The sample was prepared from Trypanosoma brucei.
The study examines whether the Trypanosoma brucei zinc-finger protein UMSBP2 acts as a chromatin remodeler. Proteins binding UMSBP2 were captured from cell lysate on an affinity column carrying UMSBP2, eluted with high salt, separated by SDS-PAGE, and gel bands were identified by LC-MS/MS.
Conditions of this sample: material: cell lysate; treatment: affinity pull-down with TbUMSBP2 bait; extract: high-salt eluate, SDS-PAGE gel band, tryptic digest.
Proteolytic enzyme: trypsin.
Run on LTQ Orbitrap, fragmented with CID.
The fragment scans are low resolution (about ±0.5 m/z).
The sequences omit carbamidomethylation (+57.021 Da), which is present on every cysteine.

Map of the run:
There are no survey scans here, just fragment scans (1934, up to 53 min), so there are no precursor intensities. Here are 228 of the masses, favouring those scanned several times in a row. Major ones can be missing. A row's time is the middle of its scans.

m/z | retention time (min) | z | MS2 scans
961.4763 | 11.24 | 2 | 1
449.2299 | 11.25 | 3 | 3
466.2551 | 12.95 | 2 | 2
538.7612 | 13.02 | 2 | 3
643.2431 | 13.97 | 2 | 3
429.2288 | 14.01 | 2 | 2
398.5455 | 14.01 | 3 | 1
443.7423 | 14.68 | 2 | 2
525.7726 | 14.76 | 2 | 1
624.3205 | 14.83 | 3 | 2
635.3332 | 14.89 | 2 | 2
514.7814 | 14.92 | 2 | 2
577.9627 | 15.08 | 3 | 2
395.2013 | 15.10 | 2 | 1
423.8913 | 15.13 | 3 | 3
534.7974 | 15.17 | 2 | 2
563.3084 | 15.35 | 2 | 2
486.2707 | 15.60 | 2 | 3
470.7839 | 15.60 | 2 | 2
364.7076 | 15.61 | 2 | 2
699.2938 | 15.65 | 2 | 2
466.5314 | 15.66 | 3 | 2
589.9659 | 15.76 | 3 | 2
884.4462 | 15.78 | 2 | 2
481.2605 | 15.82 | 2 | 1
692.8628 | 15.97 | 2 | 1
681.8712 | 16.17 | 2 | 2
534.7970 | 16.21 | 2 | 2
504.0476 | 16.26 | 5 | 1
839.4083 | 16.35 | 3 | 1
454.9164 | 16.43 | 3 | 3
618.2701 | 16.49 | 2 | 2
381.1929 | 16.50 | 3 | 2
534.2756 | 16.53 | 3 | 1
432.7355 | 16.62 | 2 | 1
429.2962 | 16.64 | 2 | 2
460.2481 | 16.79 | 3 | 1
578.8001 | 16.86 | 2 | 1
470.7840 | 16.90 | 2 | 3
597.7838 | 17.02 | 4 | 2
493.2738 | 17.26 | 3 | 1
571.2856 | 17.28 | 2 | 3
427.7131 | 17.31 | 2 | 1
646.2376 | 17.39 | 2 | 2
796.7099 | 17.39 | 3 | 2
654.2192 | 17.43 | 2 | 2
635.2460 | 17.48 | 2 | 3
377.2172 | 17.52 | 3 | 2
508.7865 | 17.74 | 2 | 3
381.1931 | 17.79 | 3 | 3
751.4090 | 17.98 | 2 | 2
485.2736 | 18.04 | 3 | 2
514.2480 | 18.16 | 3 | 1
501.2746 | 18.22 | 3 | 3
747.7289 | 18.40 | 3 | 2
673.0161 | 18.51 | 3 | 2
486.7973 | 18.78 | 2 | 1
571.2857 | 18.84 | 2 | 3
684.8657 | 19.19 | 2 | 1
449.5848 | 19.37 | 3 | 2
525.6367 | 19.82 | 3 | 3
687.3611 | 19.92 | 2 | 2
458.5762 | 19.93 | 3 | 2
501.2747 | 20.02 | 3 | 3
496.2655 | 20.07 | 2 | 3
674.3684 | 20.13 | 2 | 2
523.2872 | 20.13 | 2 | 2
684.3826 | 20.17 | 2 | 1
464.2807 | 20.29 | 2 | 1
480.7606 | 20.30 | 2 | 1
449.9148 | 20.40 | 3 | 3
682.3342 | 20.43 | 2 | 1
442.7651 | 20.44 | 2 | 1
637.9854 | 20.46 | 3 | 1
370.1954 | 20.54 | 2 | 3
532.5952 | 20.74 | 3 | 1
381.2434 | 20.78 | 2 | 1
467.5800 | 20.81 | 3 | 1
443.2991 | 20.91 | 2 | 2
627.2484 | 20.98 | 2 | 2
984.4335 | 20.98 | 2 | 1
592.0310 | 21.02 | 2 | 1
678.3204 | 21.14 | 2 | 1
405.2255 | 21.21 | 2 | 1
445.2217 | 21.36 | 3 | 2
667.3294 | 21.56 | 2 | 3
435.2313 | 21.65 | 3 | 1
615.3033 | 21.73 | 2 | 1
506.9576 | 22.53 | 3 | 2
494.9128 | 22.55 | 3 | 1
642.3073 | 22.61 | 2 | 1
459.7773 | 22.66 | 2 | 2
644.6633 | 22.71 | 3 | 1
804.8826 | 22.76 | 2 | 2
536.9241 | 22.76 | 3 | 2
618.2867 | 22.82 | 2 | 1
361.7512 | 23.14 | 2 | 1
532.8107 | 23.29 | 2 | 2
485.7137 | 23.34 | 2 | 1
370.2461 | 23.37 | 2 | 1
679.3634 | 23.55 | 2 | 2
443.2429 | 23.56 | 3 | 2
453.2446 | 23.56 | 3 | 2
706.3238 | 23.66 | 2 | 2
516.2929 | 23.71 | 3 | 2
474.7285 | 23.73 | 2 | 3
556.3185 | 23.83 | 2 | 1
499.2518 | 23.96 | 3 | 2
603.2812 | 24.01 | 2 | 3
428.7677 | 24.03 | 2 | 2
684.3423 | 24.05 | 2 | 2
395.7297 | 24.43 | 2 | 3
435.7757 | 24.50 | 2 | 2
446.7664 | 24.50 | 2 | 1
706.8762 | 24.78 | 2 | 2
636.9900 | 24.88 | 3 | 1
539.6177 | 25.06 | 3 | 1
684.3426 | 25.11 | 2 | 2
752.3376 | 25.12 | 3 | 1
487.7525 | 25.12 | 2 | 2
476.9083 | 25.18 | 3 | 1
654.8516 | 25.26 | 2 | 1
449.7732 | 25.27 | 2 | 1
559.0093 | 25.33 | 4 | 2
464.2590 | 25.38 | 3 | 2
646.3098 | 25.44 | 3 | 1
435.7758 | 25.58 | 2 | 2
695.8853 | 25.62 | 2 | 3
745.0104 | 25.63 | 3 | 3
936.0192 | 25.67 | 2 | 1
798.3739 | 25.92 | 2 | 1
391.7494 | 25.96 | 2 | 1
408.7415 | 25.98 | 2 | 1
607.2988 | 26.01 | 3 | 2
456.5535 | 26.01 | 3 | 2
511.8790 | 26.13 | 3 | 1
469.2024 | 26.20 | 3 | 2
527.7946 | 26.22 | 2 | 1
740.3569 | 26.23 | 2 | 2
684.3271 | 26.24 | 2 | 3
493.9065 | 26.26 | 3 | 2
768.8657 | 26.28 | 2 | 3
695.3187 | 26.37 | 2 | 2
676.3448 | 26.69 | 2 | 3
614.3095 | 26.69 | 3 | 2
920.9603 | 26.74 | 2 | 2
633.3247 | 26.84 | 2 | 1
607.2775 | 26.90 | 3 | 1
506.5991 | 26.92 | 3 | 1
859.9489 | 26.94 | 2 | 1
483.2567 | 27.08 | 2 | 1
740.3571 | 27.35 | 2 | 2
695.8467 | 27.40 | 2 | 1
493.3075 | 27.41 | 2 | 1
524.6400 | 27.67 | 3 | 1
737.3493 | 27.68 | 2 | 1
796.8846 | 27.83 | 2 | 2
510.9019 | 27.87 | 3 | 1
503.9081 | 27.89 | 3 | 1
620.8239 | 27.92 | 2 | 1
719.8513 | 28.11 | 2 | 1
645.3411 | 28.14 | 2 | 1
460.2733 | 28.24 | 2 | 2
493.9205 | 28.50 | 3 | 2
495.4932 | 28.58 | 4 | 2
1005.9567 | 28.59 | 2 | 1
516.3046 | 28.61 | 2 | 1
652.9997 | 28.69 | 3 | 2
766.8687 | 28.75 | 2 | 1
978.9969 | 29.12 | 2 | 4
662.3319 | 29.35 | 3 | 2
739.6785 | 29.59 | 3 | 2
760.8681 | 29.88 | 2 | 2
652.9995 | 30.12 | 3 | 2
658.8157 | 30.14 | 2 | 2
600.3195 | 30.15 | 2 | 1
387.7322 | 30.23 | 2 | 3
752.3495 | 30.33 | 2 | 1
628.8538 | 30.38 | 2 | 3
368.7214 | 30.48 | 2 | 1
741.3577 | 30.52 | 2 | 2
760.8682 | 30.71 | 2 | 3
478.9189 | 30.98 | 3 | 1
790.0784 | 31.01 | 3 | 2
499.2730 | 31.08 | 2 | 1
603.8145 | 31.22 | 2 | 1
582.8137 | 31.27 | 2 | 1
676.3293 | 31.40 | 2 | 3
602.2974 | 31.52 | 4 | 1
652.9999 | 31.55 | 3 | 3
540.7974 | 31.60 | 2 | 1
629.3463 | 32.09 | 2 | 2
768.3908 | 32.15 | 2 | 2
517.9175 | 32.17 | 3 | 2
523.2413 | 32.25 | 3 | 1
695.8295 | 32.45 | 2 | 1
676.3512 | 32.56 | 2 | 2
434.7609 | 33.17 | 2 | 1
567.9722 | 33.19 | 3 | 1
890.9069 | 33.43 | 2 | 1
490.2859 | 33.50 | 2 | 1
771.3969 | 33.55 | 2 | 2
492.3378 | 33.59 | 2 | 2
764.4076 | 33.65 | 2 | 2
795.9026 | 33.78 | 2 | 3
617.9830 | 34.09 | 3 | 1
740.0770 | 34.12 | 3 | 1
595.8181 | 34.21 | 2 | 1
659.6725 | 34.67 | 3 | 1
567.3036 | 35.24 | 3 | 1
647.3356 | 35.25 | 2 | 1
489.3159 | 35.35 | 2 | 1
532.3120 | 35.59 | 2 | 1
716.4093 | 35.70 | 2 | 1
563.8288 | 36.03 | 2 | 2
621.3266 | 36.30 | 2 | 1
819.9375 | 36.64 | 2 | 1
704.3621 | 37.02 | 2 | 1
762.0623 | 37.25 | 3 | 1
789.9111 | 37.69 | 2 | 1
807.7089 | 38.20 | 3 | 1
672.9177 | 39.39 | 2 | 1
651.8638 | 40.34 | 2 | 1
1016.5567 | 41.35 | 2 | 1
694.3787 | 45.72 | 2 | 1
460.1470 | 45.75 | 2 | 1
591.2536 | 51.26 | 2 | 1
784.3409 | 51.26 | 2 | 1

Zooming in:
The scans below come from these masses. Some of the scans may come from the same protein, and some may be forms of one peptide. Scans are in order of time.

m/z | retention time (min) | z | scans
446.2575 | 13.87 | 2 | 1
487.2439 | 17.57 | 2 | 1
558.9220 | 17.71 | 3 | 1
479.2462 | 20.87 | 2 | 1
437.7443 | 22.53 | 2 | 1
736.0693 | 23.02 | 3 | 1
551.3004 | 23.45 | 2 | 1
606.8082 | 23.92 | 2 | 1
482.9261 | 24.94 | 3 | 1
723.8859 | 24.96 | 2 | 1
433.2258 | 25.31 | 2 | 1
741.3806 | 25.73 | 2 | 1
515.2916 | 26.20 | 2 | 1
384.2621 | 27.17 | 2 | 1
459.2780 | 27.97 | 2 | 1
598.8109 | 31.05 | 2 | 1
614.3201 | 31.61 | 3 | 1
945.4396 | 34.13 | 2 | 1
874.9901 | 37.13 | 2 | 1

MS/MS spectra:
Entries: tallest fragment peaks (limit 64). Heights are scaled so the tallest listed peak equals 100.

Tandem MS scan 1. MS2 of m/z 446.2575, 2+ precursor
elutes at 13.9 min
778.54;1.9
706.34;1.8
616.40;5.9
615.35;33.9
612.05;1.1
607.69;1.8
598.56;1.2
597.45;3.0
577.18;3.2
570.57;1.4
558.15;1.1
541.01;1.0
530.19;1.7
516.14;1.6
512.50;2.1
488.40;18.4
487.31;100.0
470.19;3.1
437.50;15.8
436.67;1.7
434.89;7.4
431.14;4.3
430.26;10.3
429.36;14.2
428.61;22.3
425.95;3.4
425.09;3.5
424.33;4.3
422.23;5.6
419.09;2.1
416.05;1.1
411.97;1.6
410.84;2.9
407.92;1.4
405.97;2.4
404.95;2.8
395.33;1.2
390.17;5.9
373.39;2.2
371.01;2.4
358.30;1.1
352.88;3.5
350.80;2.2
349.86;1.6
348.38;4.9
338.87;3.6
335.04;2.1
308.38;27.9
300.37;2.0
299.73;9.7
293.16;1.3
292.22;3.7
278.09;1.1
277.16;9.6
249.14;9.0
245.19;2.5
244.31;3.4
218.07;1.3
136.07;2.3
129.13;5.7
Rank 1: LYKPQSR 95%
From: Retrotransposon hot spot (RHS) protein, putative (3B10.5, Q584N8)
Annotation: 136.07 imm(Y); 249.14 a2; 277.16 b2; 308.38 y5²⁺; 390.17 y3; 437.50 p-H2O²⁺; 470.19 y4-NH3; 487.31 y4; 488.40 y4 isotope; 597.45 y5-H2O; 598.56 y5-H2O isotope; 615.35 y5; 616.40 y5 isotope

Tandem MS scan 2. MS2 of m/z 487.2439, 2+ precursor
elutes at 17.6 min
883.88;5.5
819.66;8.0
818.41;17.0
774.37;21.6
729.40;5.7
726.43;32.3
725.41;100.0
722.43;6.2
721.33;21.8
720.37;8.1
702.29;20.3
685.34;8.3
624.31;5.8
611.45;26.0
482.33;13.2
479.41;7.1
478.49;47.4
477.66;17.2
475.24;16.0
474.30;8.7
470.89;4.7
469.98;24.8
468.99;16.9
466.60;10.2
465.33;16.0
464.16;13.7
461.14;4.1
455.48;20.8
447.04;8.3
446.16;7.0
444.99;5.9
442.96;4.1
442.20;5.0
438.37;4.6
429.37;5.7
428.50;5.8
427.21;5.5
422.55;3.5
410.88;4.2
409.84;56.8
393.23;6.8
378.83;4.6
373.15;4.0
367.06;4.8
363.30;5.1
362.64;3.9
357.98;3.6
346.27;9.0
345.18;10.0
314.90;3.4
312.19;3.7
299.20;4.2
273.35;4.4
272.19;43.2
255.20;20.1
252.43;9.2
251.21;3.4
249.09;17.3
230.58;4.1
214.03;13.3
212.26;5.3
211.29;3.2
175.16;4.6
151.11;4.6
Rank 1: TM[Oxidation]NEPLPR 99%
From: Retrotransposon hot spot (RHS) protein, putative (3B10.5, Q584N8)
Annotation: 175.16 y1; 249.09 b2; 255.20 y2-NH3; 272.19 y2; 345.18 b3-H2O; 464.16 a4; 465.33 y4-NH3; 475.24 b4-NH3; 478.49 p-H2O²⁺; 482.33 y4; 611.45 y5; 685.34 b6-NH3; 702.29 b6; 725.41 y6; 726.43 y6 isotope

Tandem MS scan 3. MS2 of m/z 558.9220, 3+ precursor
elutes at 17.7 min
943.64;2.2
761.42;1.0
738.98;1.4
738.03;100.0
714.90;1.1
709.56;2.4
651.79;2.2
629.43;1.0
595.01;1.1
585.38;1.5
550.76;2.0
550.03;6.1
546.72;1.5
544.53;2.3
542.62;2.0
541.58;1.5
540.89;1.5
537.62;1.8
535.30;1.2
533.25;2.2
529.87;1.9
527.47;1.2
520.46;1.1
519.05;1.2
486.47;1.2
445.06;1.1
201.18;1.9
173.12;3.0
Rank 1: SIGDDEEGEDEPVRK 90%
From: Uncharacterized protein (Tb09.211.1800, Q38DX4)
Annotation: 173.12 a2; 651.79 y11²⁺; 709.56 y12²⁺; 738.03 y13²⁺

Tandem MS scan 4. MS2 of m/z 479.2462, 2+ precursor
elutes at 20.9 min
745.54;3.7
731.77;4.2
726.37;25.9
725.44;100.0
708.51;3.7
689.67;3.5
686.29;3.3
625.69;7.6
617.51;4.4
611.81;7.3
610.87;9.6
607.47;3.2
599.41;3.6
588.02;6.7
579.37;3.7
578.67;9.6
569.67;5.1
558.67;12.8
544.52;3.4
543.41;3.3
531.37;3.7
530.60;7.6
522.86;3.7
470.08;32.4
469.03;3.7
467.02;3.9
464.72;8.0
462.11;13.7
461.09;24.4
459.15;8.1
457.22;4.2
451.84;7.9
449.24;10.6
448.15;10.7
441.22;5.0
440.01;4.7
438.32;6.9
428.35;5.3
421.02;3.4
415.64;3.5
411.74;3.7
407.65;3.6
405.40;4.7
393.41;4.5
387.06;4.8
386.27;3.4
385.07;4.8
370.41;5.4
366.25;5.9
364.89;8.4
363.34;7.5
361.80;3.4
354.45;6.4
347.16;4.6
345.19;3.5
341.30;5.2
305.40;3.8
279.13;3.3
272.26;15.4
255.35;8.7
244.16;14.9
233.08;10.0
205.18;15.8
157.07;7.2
Relative to scan 2, this peptide measures about 16.00 Da lighter. Recurring here: scan 2's y2 and y6. Moved by the same mass: that scan's b2 to 233.08, b6 to 686.29.
Rank 1: TMNEPLPR 95%
From: Retrotransposon hot spot (RHS) protein, putative (3B10.5, Q584N8)
Annotation: 205.18 a2; 233.08 b2; 272.26 y2; 347.16 b3; 459.15 b4-NH3; 470.08 p-H2O²⁺; 686.29 b6; 725.44 y6; 726.37 y6 isotope

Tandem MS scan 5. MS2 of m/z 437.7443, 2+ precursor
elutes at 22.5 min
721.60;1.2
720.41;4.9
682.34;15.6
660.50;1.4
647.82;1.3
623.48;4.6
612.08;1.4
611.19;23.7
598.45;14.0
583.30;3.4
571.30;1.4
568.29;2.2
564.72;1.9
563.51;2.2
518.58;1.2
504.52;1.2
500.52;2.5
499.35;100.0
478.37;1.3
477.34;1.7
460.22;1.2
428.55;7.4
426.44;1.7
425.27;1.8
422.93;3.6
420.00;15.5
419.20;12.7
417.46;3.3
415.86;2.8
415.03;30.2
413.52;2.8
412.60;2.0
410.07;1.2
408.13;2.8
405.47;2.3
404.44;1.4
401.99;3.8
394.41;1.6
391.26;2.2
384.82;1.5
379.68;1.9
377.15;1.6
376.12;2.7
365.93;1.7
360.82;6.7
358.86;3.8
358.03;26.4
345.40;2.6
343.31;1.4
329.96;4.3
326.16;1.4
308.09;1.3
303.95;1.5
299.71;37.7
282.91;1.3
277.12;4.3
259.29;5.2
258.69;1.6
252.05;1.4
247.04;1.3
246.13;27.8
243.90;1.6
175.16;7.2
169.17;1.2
Rank 1: EFVGPVAR 98%
From: Retrotransposon hot spot (RHS) protein, putative (25N24.85, Q585H2)
Annotation: 175.16 y1; 246.13 y2; 259.29 b2-H2O; 277.12 b2; 299.71 y6²⁺; 345.40 y3; 376.12 b3; 499.35 y5; 500.52 y5 isotope; 598.45 y6; 682.34 b7-H2O

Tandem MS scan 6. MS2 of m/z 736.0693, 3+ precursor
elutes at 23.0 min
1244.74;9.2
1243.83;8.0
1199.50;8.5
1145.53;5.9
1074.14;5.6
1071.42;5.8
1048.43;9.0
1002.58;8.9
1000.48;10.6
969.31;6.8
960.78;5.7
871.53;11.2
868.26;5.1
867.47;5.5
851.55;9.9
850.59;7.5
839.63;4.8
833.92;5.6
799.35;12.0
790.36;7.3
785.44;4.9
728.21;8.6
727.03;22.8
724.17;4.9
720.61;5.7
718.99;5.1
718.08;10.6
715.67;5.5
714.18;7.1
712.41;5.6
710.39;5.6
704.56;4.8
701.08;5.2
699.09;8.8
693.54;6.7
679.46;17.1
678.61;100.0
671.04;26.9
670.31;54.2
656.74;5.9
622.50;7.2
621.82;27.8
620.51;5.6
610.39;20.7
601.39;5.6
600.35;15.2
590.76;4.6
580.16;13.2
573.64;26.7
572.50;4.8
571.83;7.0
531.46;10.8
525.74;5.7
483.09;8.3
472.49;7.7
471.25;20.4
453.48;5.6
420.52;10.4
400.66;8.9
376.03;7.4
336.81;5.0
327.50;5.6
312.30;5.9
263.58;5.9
Rank 1: RPRDENVPPPPAAAQPPQIR 90%
From: Retrotransposon hot spot (RHS) protein, putative (3B10.5, Q584N8)
Annotation: 483.09 b8²⁺; 531.46 b9²⁺; 573.64 y11²⁺; 580.16 b10²⁺; 610.39 y5; 621.82 y12²⁺; 670.31 y13²⁺; 799.35 b15²⁺; 867.47 b7; 1048.43 y10; 1145.53 y11

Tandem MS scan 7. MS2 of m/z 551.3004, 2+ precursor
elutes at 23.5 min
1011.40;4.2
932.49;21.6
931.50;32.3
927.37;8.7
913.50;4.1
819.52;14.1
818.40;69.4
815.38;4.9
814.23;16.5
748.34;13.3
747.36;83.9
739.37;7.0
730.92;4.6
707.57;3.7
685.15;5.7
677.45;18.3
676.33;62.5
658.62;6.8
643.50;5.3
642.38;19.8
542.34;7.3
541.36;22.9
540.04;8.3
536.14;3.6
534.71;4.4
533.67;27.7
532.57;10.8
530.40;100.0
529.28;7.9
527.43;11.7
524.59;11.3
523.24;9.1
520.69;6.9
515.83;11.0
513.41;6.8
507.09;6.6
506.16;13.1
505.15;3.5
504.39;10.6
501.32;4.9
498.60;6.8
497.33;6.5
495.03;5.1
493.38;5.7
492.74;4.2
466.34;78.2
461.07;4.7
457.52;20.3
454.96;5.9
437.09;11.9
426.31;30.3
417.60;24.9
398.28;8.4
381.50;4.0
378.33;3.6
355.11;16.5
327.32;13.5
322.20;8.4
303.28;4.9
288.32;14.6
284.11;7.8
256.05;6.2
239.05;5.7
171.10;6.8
Rank 1: AVLAADGSELR 99%
From: Retrotransposon hot spot (RHS) protein, putative (3B10.5, Q584N8)
Annotation: 171.10 b2; 284.11 b3; 288.32 y2; 327.32 a4; 355.11 b4; 398.28 a5; 426.31 b5; 466.34 y9²⁺; 504.39 y4; 513.41 a6; 515.83 y10²⁺; 523.24 b6-H2O; 541.36 b6; 676.33 y6; 677.45 y6 isotope; 747.36 y7; 748.34 y7 isotope; 818.40 y8; 819.52 y8 isotope; 913.50 y9-H2O; 927.37 b10; 931.50 y9; 932.49 y9 isotope

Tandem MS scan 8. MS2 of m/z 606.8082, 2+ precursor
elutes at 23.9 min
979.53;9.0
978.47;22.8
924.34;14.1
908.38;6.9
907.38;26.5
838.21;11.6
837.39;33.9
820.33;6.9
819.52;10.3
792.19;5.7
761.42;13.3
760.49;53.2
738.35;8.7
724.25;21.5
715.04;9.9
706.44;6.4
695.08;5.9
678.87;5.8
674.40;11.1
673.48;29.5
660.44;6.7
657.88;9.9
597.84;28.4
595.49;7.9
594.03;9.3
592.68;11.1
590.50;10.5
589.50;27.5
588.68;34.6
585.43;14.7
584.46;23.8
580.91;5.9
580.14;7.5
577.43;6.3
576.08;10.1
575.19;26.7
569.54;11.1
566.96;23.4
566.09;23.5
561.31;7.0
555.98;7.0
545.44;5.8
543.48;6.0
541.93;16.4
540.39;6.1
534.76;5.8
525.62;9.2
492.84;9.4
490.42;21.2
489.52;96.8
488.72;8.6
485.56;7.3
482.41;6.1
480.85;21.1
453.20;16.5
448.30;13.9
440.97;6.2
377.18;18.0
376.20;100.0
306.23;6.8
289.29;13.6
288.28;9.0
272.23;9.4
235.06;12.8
Rank 1: YAAM[Oxidation]SALLSNR 99%
From: Retrotransposon hot spot (RHS) protein, putative (3B10.5, Q584N8)
Annotation: 235.06 b2; 272.23 y2-NH3; 288.28 b3-H2O; 289.29 y2; 306.23 b3; 376.20 y3; 377.18 y3 isotope; 453.20 b4; 489.52 y4; 490.42 y4 isotope; 540.39 b5; 597.84 p-H2O²⁺; 673.48 y6; 674.40 y6 isotope; 706.44 b7-H2O; 724.25 b7; 760.49 y7; 761.42 y7 isotope; 819.52 b8-H2O; 820.33 b8-H2O isotope; 837.39 b8; 838.21 b8 isotope; 907.38 y8; 908.38 y8 isotope; 924.34 b9; 978.47 y9; 979.53 y9 isotope

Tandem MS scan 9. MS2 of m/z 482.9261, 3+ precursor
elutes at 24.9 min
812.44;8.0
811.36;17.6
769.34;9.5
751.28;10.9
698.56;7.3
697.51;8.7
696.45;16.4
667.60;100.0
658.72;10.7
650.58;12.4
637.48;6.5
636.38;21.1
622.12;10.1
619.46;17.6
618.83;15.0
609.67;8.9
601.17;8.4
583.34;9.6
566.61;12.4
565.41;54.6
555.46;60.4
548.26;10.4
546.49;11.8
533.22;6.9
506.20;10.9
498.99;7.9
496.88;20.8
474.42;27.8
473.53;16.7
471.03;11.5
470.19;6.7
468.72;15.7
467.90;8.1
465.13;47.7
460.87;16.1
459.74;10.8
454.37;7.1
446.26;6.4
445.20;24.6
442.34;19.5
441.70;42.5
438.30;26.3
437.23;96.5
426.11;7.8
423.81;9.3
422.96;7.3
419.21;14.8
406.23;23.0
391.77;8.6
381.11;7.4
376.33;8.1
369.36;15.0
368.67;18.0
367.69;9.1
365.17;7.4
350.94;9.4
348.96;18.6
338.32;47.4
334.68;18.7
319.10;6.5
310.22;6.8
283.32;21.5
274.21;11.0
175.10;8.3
Rank 1: LPKDELDAQVYR 99%
From: Uncharacterized protein (Tb09.211.1800, Q38DX4)
Annotation: 175.10 y1; 338.32 y2; 348.96 b6²⁺; 376.33 y6²⁺; 406.23 b7²⁺; 437.23 y3; 438.30 y3 isotope; 441.70 b8²⁺; 454.37 b4; 555.46 b10²⁺; 565.41 y4; 566.61 y4 isotope; 583.34 b5; 618.83 y10²⁺; 636.38 y5; 637.48 y5 isotope; 667.60 y11²⁺; 696.45 b6; 697.51 b6 isotope; 751.28 y6; 811.36 b7; 812.44 b7 isotope

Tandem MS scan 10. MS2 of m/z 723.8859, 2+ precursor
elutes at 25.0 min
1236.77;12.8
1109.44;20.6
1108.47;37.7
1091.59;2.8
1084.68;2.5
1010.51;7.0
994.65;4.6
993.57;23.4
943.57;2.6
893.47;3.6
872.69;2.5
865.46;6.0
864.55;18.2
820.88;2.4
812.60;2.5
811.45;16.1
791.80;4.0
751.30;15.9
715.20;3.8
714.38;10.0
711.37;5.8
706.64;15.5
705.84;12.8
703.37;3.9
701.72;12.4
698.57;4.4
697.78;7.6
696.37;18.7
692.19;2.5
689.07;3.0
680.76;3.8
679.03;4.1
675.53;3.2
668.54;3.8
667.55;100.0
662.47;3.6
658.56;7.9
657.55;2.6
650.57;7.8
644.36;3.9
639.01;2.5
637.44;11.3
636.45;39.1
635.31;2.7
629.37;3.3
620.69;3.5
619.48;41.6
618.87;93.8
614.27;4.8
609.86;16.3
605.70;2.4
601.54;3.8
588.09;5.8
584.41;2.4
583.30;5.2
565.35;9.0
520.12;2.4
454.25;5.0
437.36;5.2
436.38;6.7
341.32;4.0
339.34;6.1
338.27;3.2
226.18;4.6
Same neutral mass as scan 9, at another charge and at about the same time. Shared peaks include scan 9's b5, b6, b7, y2, y5, y6, y10²⁺ and y11²⁺.
Rank 1: LPKDELDAQVYR 99%
From: Uncharacterized protein (Tb09.211.1800, Q38DX4)
Annotation: 338.27 y2; 339.34 b3; 436.38 b4-H2O; 454.25 b4; 565.35 y4 or b5-H2O; 583.30 b5; 584.41 b5 isotope; 609.86 y10-H2O²⁺; 618.87 y10²⁺; 636.45 y5; 637.44 y5 isotope; 667.55 y11²⁺; 696.37 b6; 751.30 y6; 811.45 b7; 812.60 b7 isotope; 864.55 y7; 993.57 y8; 994.65 y8 isotope; 1010.51 b9; 1108.47 y9; 1109.44 y9 isotope; 1236.77 y10

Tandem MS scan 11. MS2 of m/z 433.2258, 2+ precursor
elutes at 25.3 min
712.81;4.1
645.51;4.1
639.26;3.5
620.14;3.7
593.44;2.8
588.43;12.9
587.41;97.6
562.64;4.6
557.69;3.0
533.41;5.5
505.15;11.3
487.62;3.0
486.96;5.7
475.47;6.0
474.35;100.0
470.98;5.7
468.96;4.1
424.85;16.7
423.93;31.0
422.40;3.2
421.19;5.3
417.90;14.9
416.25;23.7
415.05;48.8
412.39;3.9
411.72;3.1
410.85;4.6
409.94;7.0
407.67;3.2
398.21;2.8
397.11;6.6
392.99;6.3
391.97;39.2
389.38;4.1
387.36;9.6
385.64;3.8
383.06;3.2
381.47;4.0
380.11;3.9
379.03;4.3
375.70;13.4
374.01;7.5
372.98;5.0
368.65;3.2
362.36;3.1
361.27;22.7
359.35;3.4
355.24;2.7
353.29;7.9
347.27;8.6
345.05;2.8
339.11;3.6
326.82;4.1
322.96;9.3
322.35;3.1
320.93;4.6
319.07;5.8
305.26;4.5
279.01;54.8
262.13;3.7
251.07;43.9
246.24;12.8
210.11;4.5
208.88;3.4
Rank 1: DYILDAR 98%
From: Retrotransposon hot spot (RHS) protein, putative (25N24.85, Q585H2)
Annotation: 246.24 y2; 251.07 a2; 279.01 b2; 361.27 y3; 362.36 y3 isotope; 375.70 y6²⁺; 423.93 p-H2O²⁺; 474.35 y4; 475.47 y4 isotope; 587.41 y5; 588.43 y5 isotope

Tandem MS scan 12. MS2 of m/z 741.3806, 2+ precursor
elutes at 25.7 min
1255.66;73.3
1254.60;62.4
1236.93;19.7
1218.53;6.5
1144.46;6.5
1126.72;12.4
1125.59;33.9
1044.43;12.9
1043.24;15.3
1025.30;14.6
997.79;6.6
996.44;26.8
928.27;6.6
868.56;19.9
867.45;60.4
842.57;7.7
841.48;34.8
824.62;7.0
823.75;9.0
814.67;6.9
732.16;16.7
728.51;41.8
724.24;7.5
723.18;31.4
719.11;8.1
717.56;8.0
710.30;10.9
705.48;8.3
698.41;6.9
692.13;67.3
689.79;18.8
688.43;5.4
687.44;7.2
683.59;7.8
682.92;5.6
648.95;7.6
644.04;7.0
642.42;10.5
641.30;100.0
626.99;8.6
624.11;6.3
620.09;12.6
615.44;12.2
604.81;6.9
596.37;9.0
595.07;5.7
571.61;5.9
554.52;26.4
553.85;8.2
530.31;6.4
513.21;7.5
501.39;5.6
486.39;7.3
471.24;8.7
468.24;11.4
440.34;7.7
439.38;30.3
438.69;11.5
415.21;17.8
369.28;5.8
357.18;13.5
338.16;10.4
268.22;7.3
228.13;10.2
Rank 1: VKEEELLSDTYR 99%
From: Retrotransposon hot spot (RHS) protein, putative (3B10.5, Q584N8)
Annotation: 228.13 b2; 338.16 y2; 357.18 b3; 439.38 y3; 440.34 y3 isotope; 468.24 b4-H2O; 486.39 b4; 554.52 y4 or y9-H2O²⁺; 615.44 b5; 641.30 y5; 642.42 y5 isotope; 692.13 y11²⁺; 710.30 b6-H2O; 728.51 b6; 732.16 p-H2O²⁺; 841.48 b7; 842.57 b7 isotope; 867.45 y7; 868.56 y7 isotope; 996.44 y8; 1125.59 y9; 1126.72 y9 isotope; 1144.46 b10; 1254.60 y10

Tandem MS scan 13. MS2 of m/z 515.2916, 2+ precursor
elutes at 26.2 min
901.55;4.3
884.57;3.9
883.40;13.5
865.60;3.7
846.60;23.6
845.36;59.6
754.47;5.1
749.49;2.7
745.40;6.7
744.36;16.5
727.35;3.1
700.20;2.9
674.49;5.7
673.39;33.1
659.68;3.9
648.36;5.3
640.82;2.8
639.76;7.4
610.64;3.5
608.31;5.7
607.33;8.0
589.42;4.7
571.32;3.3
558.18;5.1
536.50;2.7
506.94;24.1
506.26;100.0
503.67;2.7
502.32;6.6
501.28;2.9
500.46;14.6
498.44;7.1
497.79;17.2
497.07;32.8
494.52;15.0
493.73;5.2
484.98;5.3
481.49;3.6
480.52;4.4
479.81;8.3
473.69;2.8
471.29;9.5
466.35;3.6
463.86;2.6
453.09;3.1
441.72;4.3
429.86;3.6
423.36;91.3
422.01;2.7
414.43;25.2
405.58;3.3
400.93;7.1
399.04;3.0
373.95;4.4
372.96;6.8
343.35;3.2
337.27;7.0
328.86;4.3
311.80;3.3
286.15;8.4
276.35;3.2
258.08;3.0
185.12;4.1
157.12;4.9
Rank 1: ALTAHLFEK 99%
From: Retrotransposon hot spot (RHS) protein, putative (3B10.5, Q584N8)
Annotation: 157.12 a2; 185.12 b2; 286.15 b3; 414.43 y7-H2O²⁺; 423.36 y7²⁺ or y3; 479.81 y8²⁺; 506.26 p-H2O²⁺; 589.42 b6-H2O; 607.33 b6; 673.39 y5; 674.49 y5 isotope; 727.35 y6-NH3; 744.36 y6; 745.40 y6 isotope; 754.47 b7; 845.36 y7; 883.40 b8; 884.57 b8 isotope

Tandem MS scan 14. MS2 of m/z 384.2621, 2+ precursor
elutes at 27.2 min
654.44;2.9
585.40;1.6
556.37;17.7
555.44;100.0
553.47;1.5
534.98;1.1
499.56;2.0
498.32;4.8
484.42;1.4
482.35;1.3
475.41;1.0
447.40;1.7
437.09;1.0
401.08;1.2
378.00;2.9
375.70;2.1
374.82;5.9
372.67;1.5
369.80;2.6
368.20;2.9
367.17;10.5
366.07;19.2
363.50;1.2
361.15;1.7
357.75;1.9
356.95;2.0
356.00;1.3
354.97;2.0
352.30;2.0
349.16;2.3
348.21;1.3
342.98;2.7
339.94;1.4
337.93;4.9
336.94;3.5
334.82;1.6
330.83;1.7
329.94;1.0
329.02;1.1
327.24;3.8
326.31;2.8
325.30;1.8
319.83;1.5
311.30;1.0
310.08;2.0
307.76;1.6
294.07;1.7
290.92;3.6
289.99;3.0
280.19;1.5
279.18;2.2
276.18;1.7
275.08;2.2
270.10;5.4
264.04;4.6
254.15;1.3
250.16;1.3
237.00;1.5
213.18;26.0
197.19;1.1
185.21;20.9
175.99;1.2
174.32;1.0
Rank 1: IVGPLLR 85%
From: a variant or close relative of Retrotransposon hot spot (RHS) protein, putative (3B10.5, Q584N8)
Annotation: 185.21 a2; 213.18 b2; 349.16 b4-H2O; 498.32 y4; 555.44 y5; 556.37 y5 isotope; 654.44 y6

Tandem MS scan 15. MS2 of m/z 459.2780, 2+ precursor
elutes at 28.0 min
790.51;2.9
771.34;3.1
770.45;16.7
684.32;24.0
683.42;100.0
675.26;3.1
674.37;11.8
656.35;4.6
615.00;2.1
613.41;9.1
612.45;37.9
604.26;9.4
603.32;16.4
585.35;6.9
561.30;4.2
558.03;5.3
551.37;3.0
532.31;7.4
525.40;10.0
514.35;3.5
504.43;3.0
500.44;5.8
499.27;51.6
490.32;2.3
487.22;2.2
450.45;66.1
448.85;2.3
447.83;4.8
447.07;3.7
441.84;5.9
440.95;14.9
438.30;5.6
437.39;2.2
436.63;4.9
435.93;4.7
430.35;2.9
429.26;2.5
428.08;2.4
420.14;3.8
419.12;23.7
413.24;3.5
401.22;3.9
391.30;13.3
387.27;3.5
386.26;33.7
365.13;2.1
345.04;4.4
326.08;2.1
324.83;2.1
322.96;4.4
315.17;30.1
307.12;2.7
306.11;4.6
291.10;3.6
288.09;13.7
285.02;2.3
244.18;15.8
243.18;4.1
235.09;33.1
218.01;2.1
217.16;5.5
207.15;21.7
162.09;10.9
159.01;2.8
Rank 1: FSALIAAPK 99%
From: Uncharacterized protein (Tb09.211.1800, Q38DX4)
Annotation: 207.15 a2; 217.16 b2-H2O; 235.09 b2; 244.18 y2; 288.09 b3-H2O; 306.11 b3; 315.17 y3; 386.26 y4; 387.27 y4 isotope; 401.22 b4-H2O; 419.12 b4; 420.14 b4 isotope; 450.45 p-H2O²⁺; 499.27 y5; 500.44 y5 isotope; 514.35 b5-H2O; 532.31 b5; 585.35 b6-H2O; 603.32 b6; 612.45 y6; 613.41 y6 isotope; 656.35 b7-H2O; 674.37 b7; 675.26 b7 isotope; 683.42 y7; 684.32 y7 isotope; 770.45 y8

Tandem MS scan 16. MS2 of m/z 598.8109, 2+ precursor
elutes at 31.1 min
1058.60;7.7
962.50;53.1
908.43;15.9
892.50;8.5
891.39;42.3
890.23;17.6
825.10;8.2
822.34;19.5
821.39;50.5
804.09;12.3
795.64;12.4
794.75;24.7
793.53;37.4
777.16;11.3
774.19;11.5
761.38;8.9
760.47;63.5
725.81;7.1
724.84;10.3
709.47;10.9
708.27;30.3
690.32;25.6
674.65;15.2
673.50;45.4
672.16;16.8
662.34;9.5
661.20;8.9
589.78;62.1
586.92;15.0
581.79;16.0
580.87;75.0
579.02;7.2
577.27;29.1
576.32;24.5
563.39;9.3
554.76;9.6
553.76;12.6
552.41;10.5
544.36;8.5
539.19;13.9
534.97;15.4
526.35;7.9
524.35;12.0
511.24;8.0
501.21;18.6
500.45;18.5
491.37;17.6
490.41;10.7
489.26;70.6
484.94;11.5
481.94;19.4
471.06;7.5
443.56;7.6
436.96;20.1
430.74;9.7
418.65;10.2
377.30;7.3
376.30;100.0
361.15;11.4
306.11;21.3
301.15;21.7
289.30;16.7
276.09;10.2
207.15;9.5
Against scan 8, the neutral mass is about 15.99 Da lighter. Shared peaks include that scan's b3, y2, y3, y4, y6 and y7. Moved by the same mass: scan 8's b4 to 436.96, b5 to 524.35, b7 to 708.27, b8 to 821.39, b9 to 908.43.
Rank 1: YAAMSALLSNR 99%
From: Retrotransposon hot spot (RHS) protein, putative (3B10.5, Q584N8)
Annotation: 207.15 a2; 289.30 y2; 306.11 b3; 376.30 y3; 377.30 y3 isotope; 436.96 b4; 471.06 y4-H2O; 481.94 y9²⁺; 489.26 y4; 490.41 y4 isotope; 524.35 b5; 577.27 b6-H2O; 589.78 p-H2O²⁺; 673.50 y6; 674.65 y6 isotope; 690.32 b7-H2O; 708.27 b7; 760.47 y7; 761.38 y7 isotope; 821.39 b8; 822.34 b8 isotope; 891.39 y8; 892.50 y8 isotope; 908.43 b9; 962.50 y9

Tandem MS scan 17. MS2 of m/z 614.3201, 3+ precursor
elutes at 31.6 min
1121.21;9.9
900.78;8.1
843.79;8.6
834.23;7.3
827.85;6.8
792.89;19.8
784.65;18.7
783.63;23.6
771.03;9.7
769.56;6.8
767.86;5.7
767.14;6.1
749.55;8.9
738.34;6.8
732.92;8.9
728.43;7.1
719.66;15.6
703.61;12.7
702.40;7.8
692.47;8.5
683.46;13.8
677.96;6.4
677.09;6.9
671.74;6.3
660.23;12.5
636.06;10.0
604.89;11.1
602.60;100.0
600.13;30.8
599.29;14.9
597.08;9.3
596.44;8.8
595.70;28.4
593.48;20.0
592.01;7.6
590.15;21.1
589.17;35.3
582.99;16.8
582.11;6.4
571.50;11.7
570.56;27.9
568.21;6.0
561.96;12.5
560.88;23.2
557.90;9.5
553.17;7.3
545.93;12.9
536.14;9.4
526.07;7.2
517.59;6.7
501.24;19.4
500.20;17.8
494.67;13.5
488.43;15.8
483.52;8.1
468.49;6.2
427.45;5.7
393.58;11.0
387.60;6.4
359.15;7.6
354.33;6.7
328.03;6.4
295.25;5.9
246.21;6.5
Rank 1: SGIEALSHENTLTELAR 99%
From: a variant or close relative of Retrotransposon hot spot (RHS) protein, putative (3B10.5, Q584N8)
Annotation: 246.21 y2; 295.25 y5²⁺; 488.43 y4; 570.56 b11²⁺; 589.17 y5; 636.06 y11²⁺; 692.47 y12²⁺; 702.40 y6; 732.92 b14-H2O²⁺; 783.63 y14-H2O²⁺; 792.89 y14²⁺; 834.23 b16²⁺

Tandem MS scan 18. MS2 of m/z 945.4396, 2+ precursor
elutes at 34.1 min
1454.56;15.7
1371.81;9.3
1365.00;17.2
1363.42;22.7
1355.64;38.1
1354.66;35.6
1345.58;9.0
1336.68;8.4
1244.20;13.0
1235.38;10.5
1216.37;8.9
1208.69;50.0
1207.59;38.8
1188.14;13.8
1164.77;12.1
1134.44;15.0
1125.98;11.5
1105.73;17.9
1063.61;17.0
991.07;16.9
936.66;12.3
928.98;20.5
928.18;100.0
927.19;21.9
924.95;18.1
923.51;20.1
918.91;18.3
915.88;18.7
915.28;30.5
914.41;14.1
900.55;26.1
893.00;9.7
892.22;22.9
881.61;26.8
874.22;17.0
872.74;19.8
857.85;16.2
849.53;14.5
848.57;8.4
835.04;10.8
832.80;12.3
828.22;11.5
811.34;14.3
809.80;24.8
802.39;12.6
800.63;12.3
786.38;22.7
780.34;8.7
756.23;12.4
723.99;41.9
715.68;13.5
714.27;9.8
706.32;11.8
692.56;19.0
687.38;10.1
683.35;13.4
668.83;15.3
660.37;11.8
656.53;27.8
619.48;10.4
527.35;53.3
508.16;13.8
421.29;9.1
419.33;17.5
Rank 1: WSYVM[Oxidation]SGYDEEPLGLK 90%
From: Retrotransposon hot spot (RHS) protein, putative (3B10.5, Q584N8)
Annotation: 419.33 b3-H2O; 508.16 a4; 527.35 y5; 656.53 y6; 683.35 b5; 900.55 y8; 936.66 p-H2O²⁺; 1063.61 y9; 1207.59 y11; 1336.68 y12-H2O; 1345.58 b11-H2O; 1354.66 y12; 1363.42 b11

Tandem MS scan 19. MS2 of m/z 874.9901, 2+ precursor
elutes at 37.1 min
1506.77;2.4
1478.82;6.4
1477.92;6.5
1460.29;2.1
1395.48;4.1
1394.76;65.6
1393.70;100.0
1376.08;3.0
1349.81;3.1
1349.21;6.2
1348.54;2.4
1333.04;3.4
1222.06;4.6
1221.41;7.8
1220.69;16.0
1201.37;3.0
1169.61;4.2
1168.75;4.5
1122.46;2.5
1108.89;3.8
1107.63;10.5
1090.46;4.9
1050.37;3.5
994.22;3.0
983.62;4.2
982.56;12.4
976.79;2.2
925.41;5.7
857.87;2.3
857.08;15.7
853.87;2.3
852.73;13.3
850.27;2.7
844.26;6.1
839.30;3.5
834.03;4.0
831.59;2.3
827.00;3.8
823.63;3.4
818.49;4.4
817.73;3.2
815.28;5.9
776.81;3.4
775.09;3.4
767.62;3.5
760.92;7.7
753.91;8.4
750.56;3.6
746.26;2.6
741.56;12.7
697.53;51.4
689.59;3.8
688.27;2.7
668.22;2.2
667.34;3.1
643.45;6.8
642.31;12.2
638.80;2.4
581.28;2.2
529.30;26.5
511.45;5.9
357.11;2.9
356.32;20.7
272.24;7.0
Rank 1: NQIPQSVLQVLQEPR 99%
From: Retrotransposon hot spot (RHS) protein, putative (3B10.5, Q584N8)
Annotation: 272.24 y2; 356.32 b3; 529.30 y4; 581.28 b5; 642.31 y5; 643.45 y5 isotope; 697.53 y12²⁺; 741.56 y6; 753.91 y13²⁺; 767.62 b7; 982.56 y8; 983.62 y8 isotope; 1107.63 b10; 1168.75 y10; 1220.69 b11; 1393.70 y12; 1394.76 y12 isotope; 1477.92 b13; 1478.82 b13 isotope; 1506.77 y13

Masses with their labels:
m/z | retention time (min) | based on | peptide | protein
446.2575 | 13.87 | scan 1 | LYKPQSR | 3B10.5
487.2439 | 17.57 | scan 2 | TM[Oxidation]NEPLPR | 3B10.5
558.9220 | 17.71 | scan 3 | SIGDDEEGEDEPVRK | Uncharacterized protein (Q38DX4)
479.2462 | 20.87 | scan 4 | TMNEPLPR | 3B10.5
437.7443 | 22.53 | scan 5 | EFVGPVAR | 25N24.85
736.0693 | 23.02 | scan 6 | RPRDENVPPPPAAAQPPQIR | 3B10.5
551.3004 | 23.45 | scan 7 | AVLAADGSELR | 3B10.5
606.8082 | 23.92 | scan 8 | YAAM[Oxidation]SALLSNR | 3B10.5
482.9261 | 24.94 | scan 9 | LPKDELDAQVYR | Uncharacterized protein (Q38DX4)
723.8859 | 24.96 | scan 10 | LPKDELDAQVYR | Uncharacterized protein (Q38DX4)
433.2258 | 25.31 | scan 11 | DYILDAR | 25N24.85
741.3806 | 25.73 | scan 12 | VKEEELLSDTYR | 3B10.5
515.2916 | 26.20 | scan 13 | ALTAHLFEK | 3B10.5
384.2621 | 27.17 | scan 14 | IVGPLLR | a variant or close relative of 3B10.5
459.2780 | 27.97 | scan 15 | FSALIAAPK | Uncharacterized protein (Q38DX4)
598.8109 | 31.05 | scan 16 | YAAMSALLSNR | 3B10.5
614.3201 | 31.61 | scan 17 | SGIEALSHENTLTELAR | a variant or close relative of 3B10.5
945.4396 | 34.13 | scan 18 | WSYVM[Oxidation]SGYDEEPLGLK | 3B10.5
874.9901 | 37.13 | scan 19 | NQIPQSVLQVLQEPR | 3B10.5

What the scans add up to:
- Scans 1, 2, 4, 6, 7, 8, 12, 13, 14, 16, 17, 18 and 19: 11 peptides of Retrotransposon hot spot (RHS) protein, putative (3B10.5, Q584N8) or of its close relatives.
- Scans 3, 9, 10 and 15: 3 peptides of Uncharacterized protein (Tb09.211.1800, Q38DX4). These scans cover residues 6-17, 47-55 and 347-361 of its 495 residues.
- Scans 5 and 11: 2 peptides of Retrotransposon hot spot (RHS) protein, putative (25N24.85, Q585H2). These scans cover residues 108-114 and 162-169 of its 841 residues.